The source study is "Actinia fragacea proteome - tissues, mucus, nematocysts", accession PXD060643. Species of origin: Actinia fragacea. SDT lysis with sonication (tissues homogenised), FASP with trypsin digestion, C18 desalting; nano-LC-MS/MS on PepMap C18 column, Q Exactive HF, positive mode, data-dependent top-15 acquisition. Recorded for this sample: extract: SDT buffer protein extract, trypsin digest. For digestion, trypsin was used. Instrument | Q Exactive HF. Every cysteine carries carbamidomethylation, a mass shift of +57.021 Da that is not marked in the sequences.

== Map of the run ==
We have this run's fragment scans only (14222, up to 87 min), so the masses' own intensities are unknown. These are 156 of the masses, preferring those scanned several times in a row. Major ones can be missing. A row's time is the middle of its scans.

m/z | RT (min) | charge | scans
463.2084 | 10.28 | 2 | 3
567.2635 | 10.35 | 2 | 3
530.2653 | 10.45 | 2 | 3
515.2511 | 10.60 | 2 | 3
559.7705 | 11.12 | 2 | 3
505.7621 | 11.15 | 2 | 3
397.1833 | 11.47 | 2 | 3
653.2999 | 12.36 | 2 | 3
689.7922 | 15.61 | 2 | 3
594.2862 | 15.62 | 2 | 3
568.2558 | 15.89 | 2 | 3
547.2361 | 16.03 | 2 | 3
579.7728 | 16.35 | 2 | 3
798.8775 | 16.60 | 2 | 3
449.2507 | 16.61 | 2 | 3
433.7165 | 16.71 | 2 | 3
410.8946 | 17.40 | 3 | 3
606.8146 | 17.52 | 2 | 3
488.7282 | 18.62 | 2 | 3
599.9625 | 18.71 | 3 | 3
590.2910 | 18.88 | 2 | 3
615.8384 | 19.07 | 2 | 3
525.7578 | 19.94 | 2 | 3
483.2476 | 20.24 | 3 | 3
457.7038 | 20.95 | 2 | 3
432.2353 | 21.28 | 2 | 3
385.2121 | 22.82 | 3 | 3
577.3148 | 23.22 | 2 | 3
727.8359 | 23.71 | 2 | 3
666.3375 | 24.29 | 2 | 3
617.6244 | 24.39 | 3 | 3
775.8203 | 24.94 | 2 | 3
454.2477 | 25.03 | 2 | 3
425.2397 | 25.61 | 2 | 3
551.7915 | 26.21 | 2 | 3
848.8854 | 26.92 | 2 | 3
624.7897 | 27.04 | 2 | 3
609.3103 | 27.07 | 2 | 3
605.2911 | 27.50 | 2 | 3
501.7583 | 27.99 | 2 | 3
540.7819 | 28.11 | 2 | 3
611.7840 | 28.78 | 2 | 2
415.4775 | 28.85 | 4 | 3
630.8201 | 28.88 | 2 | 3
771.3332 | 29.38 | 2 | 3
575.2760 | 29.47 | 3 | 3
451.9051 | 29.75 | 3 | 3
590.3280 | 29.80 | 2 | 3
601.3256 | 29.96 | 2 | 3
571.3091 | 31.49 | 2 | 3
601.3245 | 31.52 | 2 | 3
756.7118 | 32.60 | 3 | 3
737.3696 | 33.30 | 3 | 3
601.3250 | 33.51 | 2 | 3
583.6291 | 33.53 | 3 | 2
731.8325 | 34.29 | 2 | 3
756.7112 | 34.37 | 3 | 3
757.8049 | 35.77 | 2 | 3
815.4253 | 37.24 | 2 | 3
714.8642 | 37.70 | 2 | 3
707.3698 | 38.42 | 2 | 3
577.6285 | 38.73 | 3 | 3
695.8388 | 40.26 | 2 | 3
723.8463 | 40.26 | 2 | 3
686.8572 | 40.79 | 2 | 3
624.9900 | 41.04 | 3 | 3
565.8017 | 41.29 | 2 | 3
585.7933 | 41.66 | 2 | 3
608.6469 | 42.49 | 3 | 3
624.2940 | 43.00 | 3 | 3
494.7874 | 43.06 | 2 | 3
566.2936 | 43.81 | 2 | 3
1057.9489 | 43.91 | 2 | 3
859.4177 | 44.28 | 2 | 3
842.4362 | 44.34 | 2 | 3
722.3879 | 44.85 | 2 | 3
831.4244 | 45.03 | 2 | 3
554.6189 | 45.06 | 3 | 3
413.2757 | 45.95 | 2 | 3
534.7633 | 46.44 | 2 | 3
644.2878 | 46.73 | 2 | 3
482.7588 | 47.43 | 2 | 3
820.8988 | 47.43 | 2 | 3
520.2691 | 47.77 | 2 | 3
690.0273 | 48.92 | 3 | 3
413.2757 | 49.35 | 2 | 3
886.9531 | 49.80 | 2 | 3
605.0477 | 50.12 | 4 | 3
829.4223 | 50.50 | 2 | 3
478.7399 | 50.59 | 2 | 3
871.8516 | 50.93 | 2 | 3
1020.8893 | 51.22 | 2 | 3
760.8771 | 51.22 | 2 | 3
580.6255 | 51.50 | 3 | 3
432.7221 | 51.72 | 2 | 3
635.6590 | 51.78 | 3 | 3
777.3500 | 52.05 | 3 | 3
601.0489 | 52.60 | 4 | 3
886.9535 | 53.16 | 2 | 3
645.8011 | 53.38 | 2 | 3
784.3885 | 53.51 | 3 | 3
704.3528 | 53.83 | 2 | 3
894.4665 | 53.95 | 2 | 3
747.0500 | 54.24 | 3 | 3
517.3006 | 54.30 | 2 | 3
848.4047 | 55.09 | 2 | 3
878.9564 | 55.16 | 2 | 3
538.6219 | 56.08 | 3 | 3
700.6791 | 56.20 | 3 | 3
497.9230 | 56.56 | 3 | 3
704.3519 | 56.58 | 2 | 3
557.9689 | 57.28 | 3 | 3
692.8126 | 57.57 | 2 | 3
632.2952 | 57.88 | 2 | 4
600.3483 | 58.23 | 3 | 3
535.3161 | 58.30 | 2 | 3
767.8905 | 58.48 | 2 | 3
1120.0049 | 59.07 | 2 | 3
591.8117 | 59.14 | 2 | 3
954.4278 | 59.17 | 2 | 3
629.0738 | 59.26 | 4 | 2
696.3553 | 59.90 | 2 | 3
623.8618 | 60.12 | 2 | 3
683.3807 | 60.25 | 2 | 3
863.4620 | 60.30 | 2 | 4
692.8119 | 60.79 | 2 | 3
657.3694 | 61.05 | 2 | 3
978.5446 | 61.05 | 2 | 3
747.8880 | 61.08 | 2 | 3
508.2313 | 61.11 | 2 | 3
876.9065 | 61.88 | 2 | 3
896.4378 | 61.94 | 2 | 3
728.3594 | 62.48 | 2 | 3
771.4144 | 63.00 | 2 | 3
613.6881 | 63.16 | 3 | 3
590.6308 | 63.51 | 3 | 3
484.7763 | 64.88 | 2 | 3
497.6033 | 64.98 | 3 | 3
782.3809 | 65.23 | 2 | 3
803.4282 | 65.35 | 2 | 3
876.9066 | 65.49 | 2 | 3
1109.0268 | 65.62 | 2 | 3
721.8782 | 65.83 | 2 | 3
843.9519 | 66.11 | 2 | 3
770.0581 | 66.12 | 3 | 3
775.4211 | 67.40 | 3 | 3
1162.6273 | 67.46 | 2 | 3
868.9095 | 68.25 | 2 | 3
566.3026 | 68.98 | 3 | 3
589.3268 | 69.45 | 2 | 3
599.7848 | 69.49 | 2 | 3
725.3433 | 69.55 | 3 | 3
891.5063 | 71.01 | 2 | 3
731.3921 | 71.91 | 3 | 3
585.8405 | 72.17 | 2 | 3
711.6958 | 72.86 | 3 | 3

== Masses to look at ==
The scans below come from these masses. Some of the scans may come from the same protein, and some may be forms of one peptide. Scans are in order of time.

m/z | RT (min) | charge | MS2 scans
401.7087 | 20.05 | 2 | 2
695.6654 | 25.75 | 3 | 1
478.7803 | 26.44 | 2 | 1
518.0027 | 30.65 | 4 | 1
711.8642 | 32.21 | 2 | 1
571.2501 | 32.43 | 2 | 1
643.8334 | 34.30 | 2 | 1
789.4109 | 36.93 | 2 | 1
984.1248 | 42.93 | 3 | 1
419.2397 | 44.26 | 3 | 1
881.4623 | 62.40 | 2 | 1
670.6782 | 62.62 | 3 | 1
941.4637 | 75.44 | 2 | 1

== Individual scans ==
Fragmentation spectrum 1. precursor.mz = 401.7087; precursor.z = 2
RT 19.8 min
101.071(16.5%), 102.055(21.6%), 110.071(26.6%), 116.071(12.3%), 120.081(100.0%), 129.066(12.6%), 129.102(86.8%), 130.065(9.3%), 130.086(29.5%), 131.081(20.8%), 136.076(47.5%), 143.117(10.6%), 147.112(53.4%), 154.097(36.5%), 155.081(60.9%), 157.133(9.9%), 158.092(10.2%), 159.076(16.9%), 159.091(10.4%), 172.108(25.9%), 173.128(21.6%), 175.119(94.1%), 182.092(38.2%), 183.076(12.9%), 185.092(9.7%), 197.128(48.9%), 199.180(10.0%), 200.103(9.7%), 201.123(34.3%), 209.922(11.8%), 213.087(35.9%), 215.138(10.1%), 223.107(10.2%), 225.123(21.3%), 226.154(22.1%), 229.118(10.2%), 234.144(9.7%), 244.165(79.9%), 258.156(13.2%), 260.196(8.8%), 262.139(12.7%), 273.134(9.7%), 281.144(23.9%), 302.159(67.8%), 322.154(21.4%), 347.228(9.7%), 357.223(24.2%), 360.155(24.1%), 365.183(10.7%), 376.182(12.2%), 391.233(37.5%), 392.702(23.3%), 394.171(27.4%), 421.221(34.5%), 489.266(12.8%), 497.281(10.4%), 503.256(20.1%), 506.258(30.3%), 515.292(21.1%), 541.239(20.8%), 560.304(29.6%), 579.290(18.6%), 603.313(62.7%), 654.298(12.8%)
Peptide: QAPDFPK
Estimated probability: 98%
Also possible: none close
Source protein: Uncharacterized protein LOC116290232 (LOC116290232, A0A6P8H9G2, Actinia tenebrosa)
Explained peaks:
- immonium F, 120.081
- y1-H2O, 129.102
- y2, 244.165
- y5 2+, 302.159
- y5, 603.313
- y1, 147.112
- b2-H2O, 182.092
- y3, 391.233
- y4, 506.258
- y1-NH3, 130.086
- b4-H2O, 394.171
- a2, 172.108
- internal-PDF, 360.155
- precursor-H2O 2+, 392.702
- y2-H2O, 226.154
- b5-H2O, 541.239
- a1, 101.071
- b2-NH3, 183.076
- b2, 200.103

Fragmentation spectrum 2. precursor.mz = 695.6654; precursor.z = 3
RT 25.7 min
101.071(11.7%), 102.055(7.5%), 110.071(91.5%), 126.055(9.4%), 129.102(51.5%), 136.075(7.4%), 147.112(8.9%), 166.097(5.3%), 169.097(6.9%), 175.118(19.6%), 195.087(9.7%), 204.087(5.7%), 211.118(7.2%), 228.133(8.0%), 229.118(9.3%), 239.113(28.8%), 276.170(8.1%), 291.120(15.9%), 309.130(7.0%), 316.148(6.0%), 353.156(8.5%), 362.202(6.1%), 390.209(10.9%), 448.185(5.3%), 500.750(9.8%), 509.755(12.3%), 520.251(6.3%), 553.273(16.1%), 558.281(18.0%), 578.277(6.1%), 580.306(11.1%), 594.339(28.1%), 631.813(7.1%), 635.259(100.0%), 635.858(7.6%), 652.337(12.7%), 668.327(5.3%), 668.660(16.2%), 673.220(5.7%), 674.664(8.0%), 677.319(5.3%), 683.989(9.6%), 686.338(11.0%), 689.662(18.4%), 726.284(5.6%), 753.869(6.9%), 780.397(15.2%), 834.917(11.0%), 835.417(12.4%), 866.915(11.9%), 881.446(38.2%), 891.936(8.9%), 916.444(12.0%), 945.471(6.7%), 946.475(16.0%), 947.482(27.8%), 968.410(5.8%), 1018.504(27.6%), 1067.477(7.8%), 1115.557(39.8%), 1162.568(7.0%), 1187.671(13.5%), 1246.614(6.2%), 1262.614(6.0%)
Peptide: HTNPEM(+15.99)LEVHTQVYGTGR
Estimated probability: 98%
Also possible: none close
Source protein: Uncharacterized protein LOC116290232 (LOC116290232, A0A6P8H9G2, Actinia tenebrosa)
Explained peaks:
- immonium H, 110.071
- y8, 881.446
- b2, 239.113
- y9, 1018.504
- y1, 175.118
- precursor-H2O 3+, 689.662
- y5, 553.273
- y7, 780.397
- y6, 652.337
- y15-CH4SO 2+ isotope, 835.417
- y9 2+, 509.755
- y15 2+, 866.915
- immonium Q, 101.071
- y15-CH4SO 2+, 834.917
- y4, 390.209
- y9-H2O 2+, 500.750
- b3, 353.156
- b9, 1067.477
- immonium E, 102.055
- immonium Y, 136.075
- a2, 211.118
- y13 2+, 753.869
- y11, 1246.614
- y15 3+, 578.277
- b8, 968.410
- b6, 726.284

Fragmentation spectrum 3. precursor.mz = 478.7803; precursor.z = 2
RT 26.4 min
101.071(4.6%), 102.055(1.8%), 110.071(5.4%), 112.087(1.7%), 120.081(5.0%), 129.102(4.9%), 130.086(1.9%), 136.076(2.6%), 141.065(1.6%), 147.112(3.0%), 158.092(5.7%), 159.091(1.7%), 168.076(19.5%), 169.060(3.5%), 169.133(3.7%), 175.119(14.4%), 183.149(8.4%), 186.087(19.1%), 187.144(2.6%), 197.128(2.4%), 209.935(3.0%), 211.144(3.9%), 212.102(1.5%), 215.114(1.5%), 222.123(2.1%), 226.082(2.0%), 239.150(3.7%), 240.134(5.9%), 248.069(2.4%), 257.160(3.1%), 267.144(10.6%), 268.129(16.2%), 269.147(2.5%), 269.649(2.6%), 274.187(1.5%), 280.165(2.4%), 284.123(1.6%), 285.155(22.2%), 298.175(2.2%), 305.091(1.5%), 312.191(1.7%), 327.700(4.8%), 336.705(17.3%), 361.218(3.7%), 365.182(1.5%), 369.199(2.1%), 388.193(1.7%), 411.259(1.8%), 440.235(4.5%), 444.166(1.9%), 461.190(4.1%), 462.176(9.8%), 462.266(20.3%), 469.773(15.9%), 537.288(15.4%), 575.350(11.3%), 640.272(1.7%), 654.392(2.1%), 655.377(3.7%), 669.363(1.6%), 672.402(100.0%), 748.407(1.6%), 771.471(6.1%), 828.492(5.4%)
Peptide: QGVPLTSVR
Estimated probability: 99%
Also possible: none close
Source protein: Small ubiquitin-related modifier (LOC116302933, A0A6P8IMG7, Actinia tenebrosa)
Explained peaks:
- y6, 672.402
- b3, 285.155
- y4, 462.266
- b2-H2O, 168.076
- b2, 186.087
- y6 2+, 336.705
- b3-NH3, 268.129
- precursor-H2O 2+, 469.773
- y1, 175.119
- y5, 575.350
- b3-H2O, 267.144
- internal-PL-CO, 183.149
- y7, 771.471
- a2, 158.092
- y8, 828.492
- y6-H2O 2+, 327.700
- a1, 101.071
- internal-PL, 211.144
- y3, 361.218
- internal-VP-CO, 169.133
- y6-NH3, 655.377
- b2-NH3, 169.060
- a3, 257.160
- internal-VP, 197.128
- y6-H2O, 654.392
- internal-VPLT, 411.259
- internal-PLT, 312.191
- immonium R-NH3, 112.087
- y2, 274.187
- b4-NH3, 365.182

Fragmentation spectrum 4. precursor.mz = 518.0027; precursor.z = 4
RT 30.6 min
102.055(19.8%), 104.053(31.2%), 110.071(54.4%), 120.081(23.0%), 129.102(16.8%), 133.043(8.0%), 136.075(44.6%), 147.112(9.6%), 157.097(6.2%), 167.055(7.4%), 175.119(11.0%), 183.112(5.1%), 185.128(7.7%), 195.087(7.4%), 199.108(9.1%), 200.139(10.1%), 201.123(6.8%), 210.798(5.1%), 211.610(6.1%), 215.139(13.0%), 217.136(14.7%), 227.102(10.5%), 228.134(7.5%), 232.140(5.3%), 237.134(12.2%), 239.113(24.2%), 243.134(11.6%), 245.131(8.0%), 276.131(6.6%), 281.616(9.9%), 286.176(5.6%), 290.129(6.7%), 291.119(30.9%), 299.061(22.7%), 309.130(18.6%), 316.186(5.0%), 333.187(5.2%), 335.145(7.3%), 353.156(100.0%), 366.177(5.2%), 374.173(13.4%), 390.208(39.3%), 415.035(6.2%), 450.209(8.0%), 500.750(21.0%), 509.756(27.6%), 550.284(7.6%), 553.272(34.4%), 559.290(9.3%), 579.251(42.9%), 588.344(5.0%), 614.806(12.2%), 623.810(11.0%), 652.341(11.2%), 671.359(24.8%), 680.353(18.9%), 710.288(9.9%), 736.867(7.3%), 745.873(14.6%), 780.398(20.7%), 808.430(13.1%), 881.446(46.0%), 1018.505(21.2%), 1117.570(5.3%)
Against scan 2, the neutral mass is about 15.99 Da lighter. Recurring here: scan 2's y1, y4, y5, y6, y7, y8, y9 and y9 2+. Moved by the same mass, divided by the ion's charge: that scan's b6 to 710.288, y13 2+ to 745.873.
Peptide: HTNPEMLEVHTQVYGTGR
Estimated probability: 99%
Also possible: none close
Source protein: Uncharacterized protein LOC116290232 (LOC116290232, A0A6P8H9G2, Actinia tenebrosa)
Explained peaks:
- b3, 353.156
- immonium H, 110.071
- y8, 881.446
- immonium Y, 136.075
- b5, 579.251
- y4, 390.208
- y5, 553.272
- immonium M, 104.053
- y9 2+, 509.756
- b2, 239.113
- y9, 1018.505
- y9-H2O 2+, 500.750
- y7, 780.398
- immonium E, 102.055
- y12 2+, 680.353
- internal-ML-CO, 217.136
- y13 2+, 745.873
- internal-EML, 374.173
- internal-LE-CO, 215.139
- y11-H2O 2+, 614.806
- internal-VH, 237.134
- internal-LE, 243.134
- y6, 652.341
- y11 2+, 623.810
- y1, 175.119
- internal-PE, 227.102
- internal-QV-CO, 200.139
- b6, 710.288
- b5-NH3 2+, 281.616
- y10 2+, 559.290
- internal-PE-CO, 199.108
- b4, 450.209
- internal-ML, 245.131
- y10-H2O 2+, 550.284
- internal-QV, 228.134
- b3-H2O, 335.145
- y13-H2O 2+, 736.867
- b5 2+, 290.129
- y10, 1117.570
- y2, 232.140
- internal-EVH, 366.177
- y3, 333.187

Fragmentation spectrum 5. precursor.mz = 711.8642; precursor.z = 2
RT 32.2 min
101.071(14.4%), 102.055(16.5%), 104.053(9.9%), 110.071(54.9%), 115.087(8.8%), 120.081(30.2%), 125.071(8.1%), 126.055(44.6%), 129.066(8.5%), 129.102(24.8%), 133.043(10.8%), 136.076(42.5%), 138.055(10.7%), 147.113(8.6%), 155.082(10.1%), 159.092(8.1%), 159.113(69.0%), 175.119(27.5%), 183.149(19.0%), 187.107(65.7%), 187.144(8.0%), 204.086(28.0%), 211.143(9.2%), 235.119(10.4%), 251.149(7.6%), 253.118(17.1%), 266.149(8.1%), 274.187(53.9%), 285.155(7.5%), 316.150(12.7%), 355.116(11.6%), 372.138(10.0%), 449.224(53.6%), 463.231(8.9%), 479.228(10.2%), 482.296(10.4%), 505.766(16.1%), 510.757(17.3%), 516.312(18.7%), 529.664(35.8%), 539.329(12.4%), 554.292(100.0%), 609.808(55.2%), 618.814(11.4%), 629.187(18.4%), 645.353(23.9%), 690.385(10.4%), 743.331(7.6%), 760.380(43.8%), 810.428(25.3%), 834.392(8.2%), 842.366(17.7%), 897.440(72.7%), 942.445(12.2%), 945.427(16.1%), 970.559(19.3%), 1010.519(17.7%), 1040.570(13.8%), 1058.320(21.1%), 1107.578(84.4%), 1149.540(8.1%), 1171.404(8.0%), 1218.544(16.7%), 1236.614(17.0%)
Peptide: SVEPLHDEIEVR
Estimated probability: 99%
Also possible: none close
Source protein: Trichohyalin-like isoform X1 (LOC116299023, A0A6P8IDH8, Actinia tenebrosa)
Explained peaks:
- y9 2+, 554.292
- y9, 1107.578
- y7, 897.440
- a2, 159.113
- b2, 187.107
- y10-H2O 2+, 609.808
- immonium H, 110.071
- y2, 274.187
- y7 2+, 449.224
- y6, 760.380
- y1, 175.119
- y5, 645.353
- internal-PL-CO, 183.149
- y4, 516.312
- y8, 1010.519
- b9 2+, 510.757
- y10, 1236.614
- immonium E, 102.055
- y8 2+, 505.766
- b3, 316.150
- y10 2+, 618.814
- internal-PL, 211.143
- internal-PLHD, 463.231
- b10, 1149.540
- internal-LH, 251.149

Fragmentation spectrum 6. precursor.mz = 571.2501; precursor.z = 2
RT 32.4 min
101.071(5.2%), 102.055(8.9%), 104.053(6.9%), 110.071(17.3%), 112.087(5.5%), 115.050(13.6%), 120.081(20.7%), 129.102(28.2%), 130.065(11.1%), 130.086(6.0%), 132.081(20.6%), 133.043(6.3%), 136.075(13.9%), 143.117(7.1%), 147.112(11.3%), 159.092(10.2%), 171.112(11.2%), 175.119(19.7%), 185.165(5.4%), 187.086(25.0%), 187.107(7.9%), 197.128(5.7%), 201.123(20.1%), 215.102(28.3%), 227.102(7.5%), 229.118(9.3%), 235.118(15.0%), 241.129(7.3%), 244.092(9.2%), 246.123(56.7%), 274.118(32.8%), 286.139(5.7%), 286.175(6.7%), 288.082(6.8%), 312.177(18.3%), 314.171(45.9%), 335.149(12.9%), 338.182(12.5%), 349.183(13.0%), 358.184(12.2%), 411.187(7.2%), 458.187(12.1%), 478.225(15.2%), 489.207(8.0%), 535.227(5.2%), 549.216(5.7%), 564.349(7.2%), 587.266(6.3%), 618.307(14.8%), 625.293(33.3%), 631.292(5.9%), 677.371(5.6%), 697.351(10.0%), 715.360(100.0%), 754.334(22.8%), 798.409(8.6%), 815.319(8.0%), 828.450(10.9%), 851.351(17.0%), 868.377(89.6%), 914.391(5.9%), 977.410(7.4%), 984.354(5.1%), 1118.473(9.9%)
Peptide: SWNEFESSR
Estimated probability: 99%
Also possible: none close
Source protein: Trichohyalin-like isoform X1 (LOC116299023, A0A6P8IDH8, Actinia tenebrosa)
Explained peaks:
- y7, 868.377
- a2, 246.123
- y5, 625.293
- b2, 274.118
- y6, 754.334
- immonium F, 120.081
- y1, 175.119
- y7-NH3, 851.351
- y4, 478.225
- y3, 349.183
- immonium W, 159.092
- immonium E, 102.055
- immonium R-NH3, 112.087

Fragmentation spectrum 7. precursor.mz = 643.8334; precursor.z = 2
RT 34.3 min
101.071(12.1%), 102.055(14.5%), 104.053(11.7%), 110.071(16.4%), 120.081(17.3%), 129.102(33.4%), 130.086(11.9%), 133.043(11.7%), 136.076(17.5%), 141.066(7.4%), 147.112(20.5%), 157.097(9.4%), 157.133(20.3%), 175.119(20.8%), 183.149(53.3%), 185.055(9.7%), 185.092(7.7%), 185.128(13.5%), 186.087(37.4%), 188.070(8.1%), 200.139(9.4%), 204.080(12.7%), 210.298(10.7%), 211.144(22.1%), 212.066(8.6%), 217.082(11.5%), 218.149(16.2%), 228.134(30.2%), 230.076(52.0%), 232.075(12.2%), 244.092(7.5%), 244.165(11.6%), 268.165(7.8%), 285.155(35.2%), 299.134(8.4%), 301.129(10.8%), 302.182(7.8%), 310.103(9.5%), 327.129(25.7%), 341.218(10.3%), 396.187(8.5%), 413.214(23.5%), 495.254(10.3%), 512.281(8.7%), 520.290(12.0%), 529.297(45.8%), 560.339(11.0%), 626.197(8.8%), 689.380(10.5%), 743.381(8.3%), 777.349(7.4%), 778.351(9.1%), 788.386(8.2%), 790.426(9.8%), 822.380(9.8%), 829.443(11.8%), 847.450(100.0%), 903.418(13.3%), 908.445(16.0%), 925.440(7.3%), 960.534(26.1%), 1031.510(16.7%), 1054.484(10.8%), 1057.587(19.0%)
Peptide: DNPLGTETQIAK
Estimated probability: 99%
Also possible: none close
Source protein: Uncharacterized protein LOC116306472 isoform X1 (LOC116306472, A0A6P8J2W0, Actinia tenebrosa)
Explained peaks:
- y8, 847.450
- b2, 230.076
- y10 2+, 529.297
- y1-H2O, 129.102
- y9, 960.534
- b3, 327.129
- y1, 147.112
- y10, 1057.587
- y2, 218.149
- immonium E, 102.055
- immonium Q, 101.071
- y10-H2O 2+, 520.290
- y1-NH3, 130.086
- y8-H2O, 829.443
- y5, 560.339
- y6, 689.380
- y7, 790.426
- b3-NH3, 310.103
- y2-H2O, 200.139
- b2-H2O, 212.066
- a3, 299.134
- internal-PLG, 268.165

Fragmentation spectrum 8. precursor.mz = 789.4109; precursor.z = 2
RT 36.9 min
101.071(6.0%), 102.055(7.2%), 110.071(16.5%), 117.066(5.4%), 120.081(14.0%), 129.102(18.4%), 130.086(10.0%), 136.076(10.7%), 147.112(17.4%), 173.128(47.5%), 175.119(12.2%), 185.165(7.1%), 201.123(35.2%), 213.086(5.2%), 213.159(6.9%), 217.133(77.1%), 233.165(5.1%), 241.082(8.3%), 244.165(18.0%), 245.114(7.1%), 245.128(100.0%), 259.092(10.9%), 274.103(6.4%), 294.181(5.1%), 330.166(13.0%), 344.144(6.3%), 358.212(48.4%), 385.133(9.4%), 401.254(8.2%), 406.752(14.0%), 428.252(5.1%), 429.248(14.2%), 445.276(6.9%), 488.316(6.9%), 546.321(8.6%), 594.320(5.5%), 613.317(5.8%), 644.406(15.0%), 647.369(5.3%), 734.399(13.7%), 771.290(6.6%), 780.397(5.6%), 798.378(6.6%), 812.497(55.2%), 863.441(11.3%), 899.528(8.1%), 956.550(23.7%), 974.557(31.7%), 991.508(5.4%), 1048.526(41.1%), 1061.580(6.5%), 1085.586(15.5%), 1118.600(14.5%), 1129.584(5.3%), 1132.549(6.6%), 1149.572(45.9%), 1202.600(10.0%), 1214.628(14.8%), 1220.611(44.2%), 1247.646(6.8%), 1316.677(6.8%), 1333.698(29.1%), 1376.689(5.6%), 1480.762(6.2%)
Peptide: PFLATGQESTTQGLK
Estimated probability: 99%
Also possible: none close
Source protein: Uncharacterized protein LOC116290232 (LOC116290232, A0A6P8H9G2, Actinia tenebrosa)
Explained peaks:
- b2, 245.128
- a2, 217.133
- b3, 358.212
- y11, 1149.572
- y12, 1220.611
- y10, 1048.526
- y13, 1333.698
- y1-H2O, 129.102
- y1, 147.112
- b4, 429.248
- immonium F, 120.081
- y7, 734.399
- y8, 863.441
- y1-NH3, 130.086
- y12-H2O, 1202.600
- y5, 546.321
- a4, 401.254
- immonium E, 102.055
- y4, 445.276
- y13-NH3, 1316.677
- y11-NH3, 1132.549
- y14, 1480.762
- immonium Q, 101.071
- precursor-H2O 2+, 780.397
- y9, 991.508
- y6, 647.369
- y4-NH3, 428.252

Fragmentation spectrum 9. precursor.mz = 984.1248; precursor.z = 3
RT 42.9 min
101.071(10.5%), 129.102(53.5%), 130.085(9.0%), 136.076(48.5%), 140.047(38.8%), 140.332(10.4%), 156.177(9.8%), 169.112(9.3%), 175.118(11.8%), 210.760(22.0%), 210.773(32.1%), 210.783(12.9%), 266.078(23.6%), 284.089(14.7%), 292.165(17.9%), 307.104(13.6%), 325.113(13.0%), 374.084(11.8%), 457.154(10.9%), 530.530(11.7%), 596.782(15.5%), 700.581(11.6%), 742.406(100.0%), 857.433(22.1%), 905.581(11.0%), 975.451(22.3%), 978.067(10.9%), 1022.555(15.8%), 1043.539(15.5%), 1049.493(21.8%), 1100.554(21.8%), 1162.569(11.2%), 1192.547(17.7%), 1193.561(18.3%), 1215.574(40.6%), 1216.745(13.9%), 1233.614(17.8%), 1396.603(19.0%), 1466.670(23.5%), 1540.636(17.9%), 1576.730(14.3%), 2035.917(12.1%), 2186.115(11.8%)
Peptide: KYPGTSAASSNQYQSYN(+0.98)GSVDPEIEVR with an M+2 precursor
Estimated probability: 90%
Also possible: none close
Source protein: Trichohyalin-like isoform X1 (LOC116299023, A0A6P8IDH8, Actinia tenebrosa)
Explained peaks:
- y6, 742.406
- immonium Y, 136.076
- y11, 1215.574
- y7, 857.433
- y10, 1100.554
- b12 isotope, 1193.561
- b2, 292.165
- b12, 1192.547
- y9, 1043.539
- b12 2+, 596.782
- y1, 175.118
- immonium Q, 101.071

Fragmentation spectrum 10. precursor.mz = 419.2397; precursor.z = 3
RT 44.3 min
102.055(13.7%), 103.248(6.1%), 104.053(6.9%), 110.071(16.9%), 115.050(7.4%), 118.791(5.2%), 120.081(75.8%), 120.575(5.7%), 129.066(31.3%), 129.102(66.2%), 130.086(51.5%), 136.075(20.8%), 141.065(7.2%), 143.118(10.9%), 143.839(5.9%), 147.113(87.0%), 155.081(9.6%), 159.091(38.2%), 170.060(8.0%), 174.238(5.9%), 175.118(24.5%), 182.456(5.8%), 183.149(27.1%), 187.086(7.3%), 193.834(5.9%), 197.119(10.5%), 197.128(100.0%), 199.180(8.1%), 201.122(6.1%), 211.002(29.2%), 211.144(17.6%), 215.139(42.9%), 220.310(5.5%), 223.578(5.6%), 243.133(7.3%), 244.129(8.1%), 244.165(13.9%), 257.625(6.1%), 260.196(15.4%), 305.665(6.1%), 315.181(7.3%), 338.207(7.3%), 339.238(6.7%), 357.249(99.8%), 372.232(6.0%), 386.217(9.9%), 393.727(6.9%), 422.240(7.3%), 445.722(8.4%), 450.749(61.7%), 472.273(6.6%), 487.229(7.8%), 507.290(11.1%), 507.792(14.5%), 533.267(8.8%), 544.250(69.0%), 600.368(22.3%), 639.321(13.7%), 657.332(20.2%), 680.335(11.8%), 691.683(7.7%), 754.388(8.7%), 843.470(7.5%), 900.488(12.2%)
Peptide: EILGGWKDPIK
Estimated probability: 99%
Also possible: none close
Source protein: Trichohyalin-like isoform X1 (LOC116299023, A0A6P8IDH8, Actinia tenebrosa)
Explained peaks:
- y3, 357.249
- y1, 147.113
- y1-H2O, 129.102
- y8 2+, 450.749
- y1-NH3, 130.086
- a2, 215.139
- immonium W, 159.091
- y5, 600.368
- y2, 260.196
- a1, 102.055
- y8, 900.488
- y9 2+, 507.290
- internal-GWKD, 487.229
- y7, 843.470
- b2, 243.133
- b3-H2O, 338.207
- y7 2+, 422.240
- y6 2+, 393.727
- y3-H2O, 339.238
- y4, 472.273

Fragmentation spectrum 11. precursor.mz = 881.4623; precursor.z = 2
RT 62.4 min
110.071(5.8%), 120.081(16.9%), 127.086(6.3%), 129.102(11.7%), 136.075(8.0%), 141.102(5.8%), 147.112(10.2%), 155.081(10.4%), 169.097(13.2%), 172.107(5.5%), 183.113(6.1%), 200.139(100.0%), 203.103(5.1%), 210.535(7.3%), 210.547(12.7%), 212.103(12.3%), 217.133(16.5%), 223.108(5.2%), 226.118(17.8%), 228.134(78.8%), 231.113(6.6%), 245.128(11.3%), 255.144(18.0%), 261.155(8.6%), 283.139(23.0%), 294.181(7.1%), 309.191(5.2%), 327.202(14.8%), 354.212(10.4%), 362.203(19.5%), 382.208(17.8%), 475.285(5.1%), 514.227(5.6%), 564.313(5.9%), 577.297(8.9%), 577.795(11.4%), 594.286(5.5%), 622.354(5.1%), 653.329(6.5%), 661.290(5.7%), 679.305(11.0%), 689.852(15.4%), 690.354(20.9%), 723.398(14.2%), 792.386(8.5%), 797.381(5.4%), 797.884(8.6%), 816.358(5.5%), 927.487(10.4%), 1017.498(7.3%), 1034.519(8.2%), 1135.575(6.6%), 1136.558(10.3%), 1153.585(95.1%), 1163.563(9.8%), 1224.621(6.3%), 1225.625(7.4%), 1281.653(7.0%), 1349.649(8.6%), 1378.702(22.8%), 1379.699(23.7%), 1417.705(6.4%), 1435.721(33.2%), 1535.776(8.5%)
Peptide: no peptide assigned

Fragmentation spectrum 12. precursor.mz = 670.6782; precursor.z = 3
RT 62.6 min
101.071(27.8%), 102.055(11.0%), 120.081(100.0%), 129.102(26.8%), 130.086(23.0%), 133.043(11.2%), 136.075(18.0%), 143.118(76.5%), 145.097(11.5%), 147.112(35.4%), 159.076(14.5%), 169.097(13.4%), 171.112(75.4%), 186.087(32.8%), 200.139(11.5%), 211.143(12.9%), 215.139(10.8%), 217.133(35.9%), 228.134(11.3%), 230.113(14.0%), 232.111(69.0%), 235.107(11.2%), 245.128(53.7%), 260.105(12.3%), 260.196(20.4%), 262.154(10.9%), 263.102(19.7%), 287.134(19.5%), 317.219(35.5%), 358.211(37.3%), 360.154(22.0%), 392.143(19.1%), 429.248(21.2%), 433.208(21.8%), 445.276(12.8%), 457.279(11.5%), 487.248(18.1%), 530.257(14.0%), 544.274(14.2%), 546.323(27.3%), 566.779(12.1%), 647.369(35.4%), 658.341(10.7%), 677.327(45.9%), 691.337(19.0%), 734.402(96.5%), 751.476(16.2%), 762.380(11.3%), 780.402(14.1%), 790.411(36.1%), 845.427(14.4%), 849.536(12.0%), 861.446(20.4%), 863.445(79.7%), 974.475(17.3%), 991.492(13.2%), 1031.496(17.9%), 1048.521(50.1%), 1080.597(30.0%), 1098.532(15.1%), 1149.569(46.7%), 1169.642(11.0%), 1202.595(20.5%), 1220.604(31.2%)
Against scan 8, this peptide measures about 432.21 Da heavier. Recurring here: scan 8's y4, y5, y6, y7, y8, y10, y11 and y12. Shifted by that mass: scan 8's b2 to 677.327 (b6 here), b3 to 790.411 (b7 here), b4 to 861.446 (b8 here).
Peptide: VAFDPFLATGQESTTQGLK
Estimated probability: 99%
Also possible: none close
Source protein: Uncharacterized protein LOC116290232 (LOC116290232, A0A6P8H9G2, Actinia tenebrosa)
Explained peaks:
- immonium F, 120.081
- y7, 734.402
- y8, 863.445
- a2, 143.118
- b2, 171.112
- internal-PF, 245.128
- y10, 1048.521
- y11, 1149.569
- b6, 677.327
- internal-PFL, 358.211
- b7, 790.411
- internal-PF-CO, 217.133
- y3, 317.219
- y1, 147.112
- y6, 647.369
- internal-GQ, 186.087
- y12, 1220.604
- immonium Q, 101.071
- y5, 546.323
- y1-H2O, 129.102
- y1-NH3, 130.086
- internal-FDP, 360.154
- b4, 433.208
- internal-PFLA, 429.248
- y12-H2O, 1202.595
- y2, 260.196
- b8, 861.446
- internal-FD, 263.102
- internal-TGQ, 287.134
- y9-H2O 2+, 487.248
- y10-NH3, 1031.496
- y9-NH3, 974.475
- internal-TG, 159.076
- y8-H2O, 845.427
- y15-H2O 2+, 780.402
- b5, 530.257
- internal-TQ, 230.113
- y4, 445.276
- y11-NH3 2+, 566.779
- internal-FD-CO, 235.107
- immonium E, 102.055
- y13-H2O 2+, 658.341

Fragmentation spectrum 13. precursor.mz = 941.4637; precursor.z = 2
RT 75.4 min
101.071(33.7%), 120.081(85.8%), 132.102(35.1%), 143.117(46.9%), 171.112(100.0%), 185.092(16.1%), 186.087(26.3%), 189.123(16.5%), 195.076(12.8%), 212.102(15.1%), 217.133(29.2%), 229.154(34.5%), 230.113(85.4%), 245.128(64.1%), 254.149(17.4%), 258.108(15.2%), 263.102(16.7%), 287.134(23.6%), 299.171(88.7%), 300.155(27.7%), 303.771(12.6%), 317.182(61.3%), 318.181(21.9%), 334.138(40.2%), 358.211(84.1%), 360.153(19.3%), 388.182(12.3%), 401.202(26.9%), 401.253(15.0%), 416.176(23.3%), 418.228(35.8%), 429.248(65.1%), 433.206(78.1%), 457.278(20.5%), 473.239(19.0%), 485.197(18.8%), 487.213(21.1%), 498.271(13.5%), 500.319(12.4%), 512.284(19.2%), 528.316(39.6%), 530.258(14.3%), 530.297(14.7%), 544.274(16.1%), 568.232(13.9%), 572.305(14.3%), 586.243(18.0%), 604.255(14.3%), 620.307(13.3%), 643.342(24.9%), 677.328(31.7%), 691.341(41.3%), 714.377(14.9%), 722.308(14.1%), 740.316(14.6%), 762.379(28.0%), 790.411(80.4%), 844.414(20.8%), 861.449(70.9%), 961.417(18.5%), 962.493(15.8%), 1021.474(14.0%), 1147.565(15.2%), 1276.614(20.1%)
Against scan 12, the neutral mass is about 128.10 Da lighter. Shared peaks include that scan's b2, b4, b5, b6, b7 and b8. Moved by the same mass: that scan's y3 to 189.123 (y2 here), y4 to 317.182 (y3 here), y5 to 418.228 (y4 here), y11 to 1021.474 (y10 here).
Peptide: VAFDPFLATGQESTTQGL
Estimated probability: 99%
Also possible: none close
Source protein: Uncharacterized protein LOC116290232 (LOC116290232, A0A6P8H9G2, Actinia tenebrosa)
Explained peaks:
- b2, 171.112
- y3-H2O, 299.171
- immonium F, 120.081
- internal-TQ, 230.113
- internal-PFL, 358.211
- b7, 790.411
- b4, 433.206
- b8, 861.449
- internal-PFLA, 429.248
- internal-PF, 245.128
- y3, 317.182
- a2, 143.117
- internal-AFD, 334.138
- y4, 418.228
- y1, 132.102
- immonium Q, 101.071
- b6, 677.328
- internal-PF-CO, 217.133
- y3-NH3, 300.155
- y4-NH3, 401.202
- internal-GQ, 186.087
- internal-TGQ, 287.134
- internal-TGQE, 416.176
- b3, 318.181
- b12, 1276.614
- internal-FDP, 360.153
- internal-DPFL, 473.239
- internal-FD, 263.102
- y2, 189.123
- b9, 962.493
- b11, 1147.565
- internal-QE, 258.108
- internal-TQ-H2O, 212.102
- internal-PFLAT, 530.297
- b5, 530.258
- y10, 1021.474
- internal-TTQG, 388.182

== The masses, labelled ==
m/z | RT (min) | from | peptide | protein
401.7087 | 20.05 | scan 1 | QAPDFPK | Uncharacterized protein LOC116290232 (A0A6P8H9G2)
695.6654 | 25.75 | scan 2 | HTNPEM(+15.99)LEVHTQVYGTGR | Uncharacterized protein LOC116290232 (A0A6P8H9G2)
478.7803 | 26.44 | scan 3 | QGVPLTSVR | Small ubiquitin-related modifier (A0A6P8IMG7)
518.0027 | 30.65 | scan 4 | HTNPEMLEVHTQVYGTGR | Uncharacterized protein LOC116290232 (A0A6P8H9G2)
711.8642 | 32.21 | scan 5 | SVEPLHDEIEVR | Trichohyalin-like isoform X1 (A0A6P8IDH8)
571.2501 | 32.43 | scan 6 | SWNEFESSR | Trichohyalin-like isoform X1 (A0A6P8IDH8)
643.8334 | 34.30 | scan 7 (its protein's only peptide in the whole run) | DNPLGTETQIAK | Uncharacterized protein LOC116306472 isoform X1 (A0A6P8J2W0) (rests on one peptide)
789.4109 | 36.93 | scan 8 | PFLATGQESTTQGLK | Uncharacterized protein LOC116290232 (A0A6P8H9G2)
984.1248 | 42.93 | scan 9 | KYPGTSAASSNQYQSYN(+0.98)GSVDPEIEVR with an M+2 precursor | Trichohyalin-like isoform X1 (A0A6P8IDH8)
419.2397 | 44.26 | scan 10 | EILGGWKDPIK | Trichohyalin-like isoform X1 (A0A6P8IDH8)
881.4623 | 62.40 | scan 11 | unassigned | -
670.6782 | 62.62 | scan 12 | VAFDPFLATGQESTTQGLK | Uncharacterized protein LOC116290232 (A0A6P8H9G2)
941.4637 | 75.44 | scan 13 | VAFDPFLATGQESTTQGL | Uncharacterized protein LOC116290232 (A0A6P8H9G2)

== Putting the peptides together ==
- Scans 1, 2, 4, 8, 12 and 13: 5 peptides of Uncharacterized protein LOC116290232 (LOC116290232, A0A6P8H9G2, Actinia tenebrosa). These scans cover residues 97-103, 118-136 and 159-176 of its 236 residues.
- Scans 5, 6, 9 and 10: 4 peptides of Trichohyalin-like isoform X1 (LOC116299023, A0A6P8IDH8, Actinia tenebrosa). These scans cover residues 256-266, 907-933, 952-963 and 1052-1060 of its 2208 residues.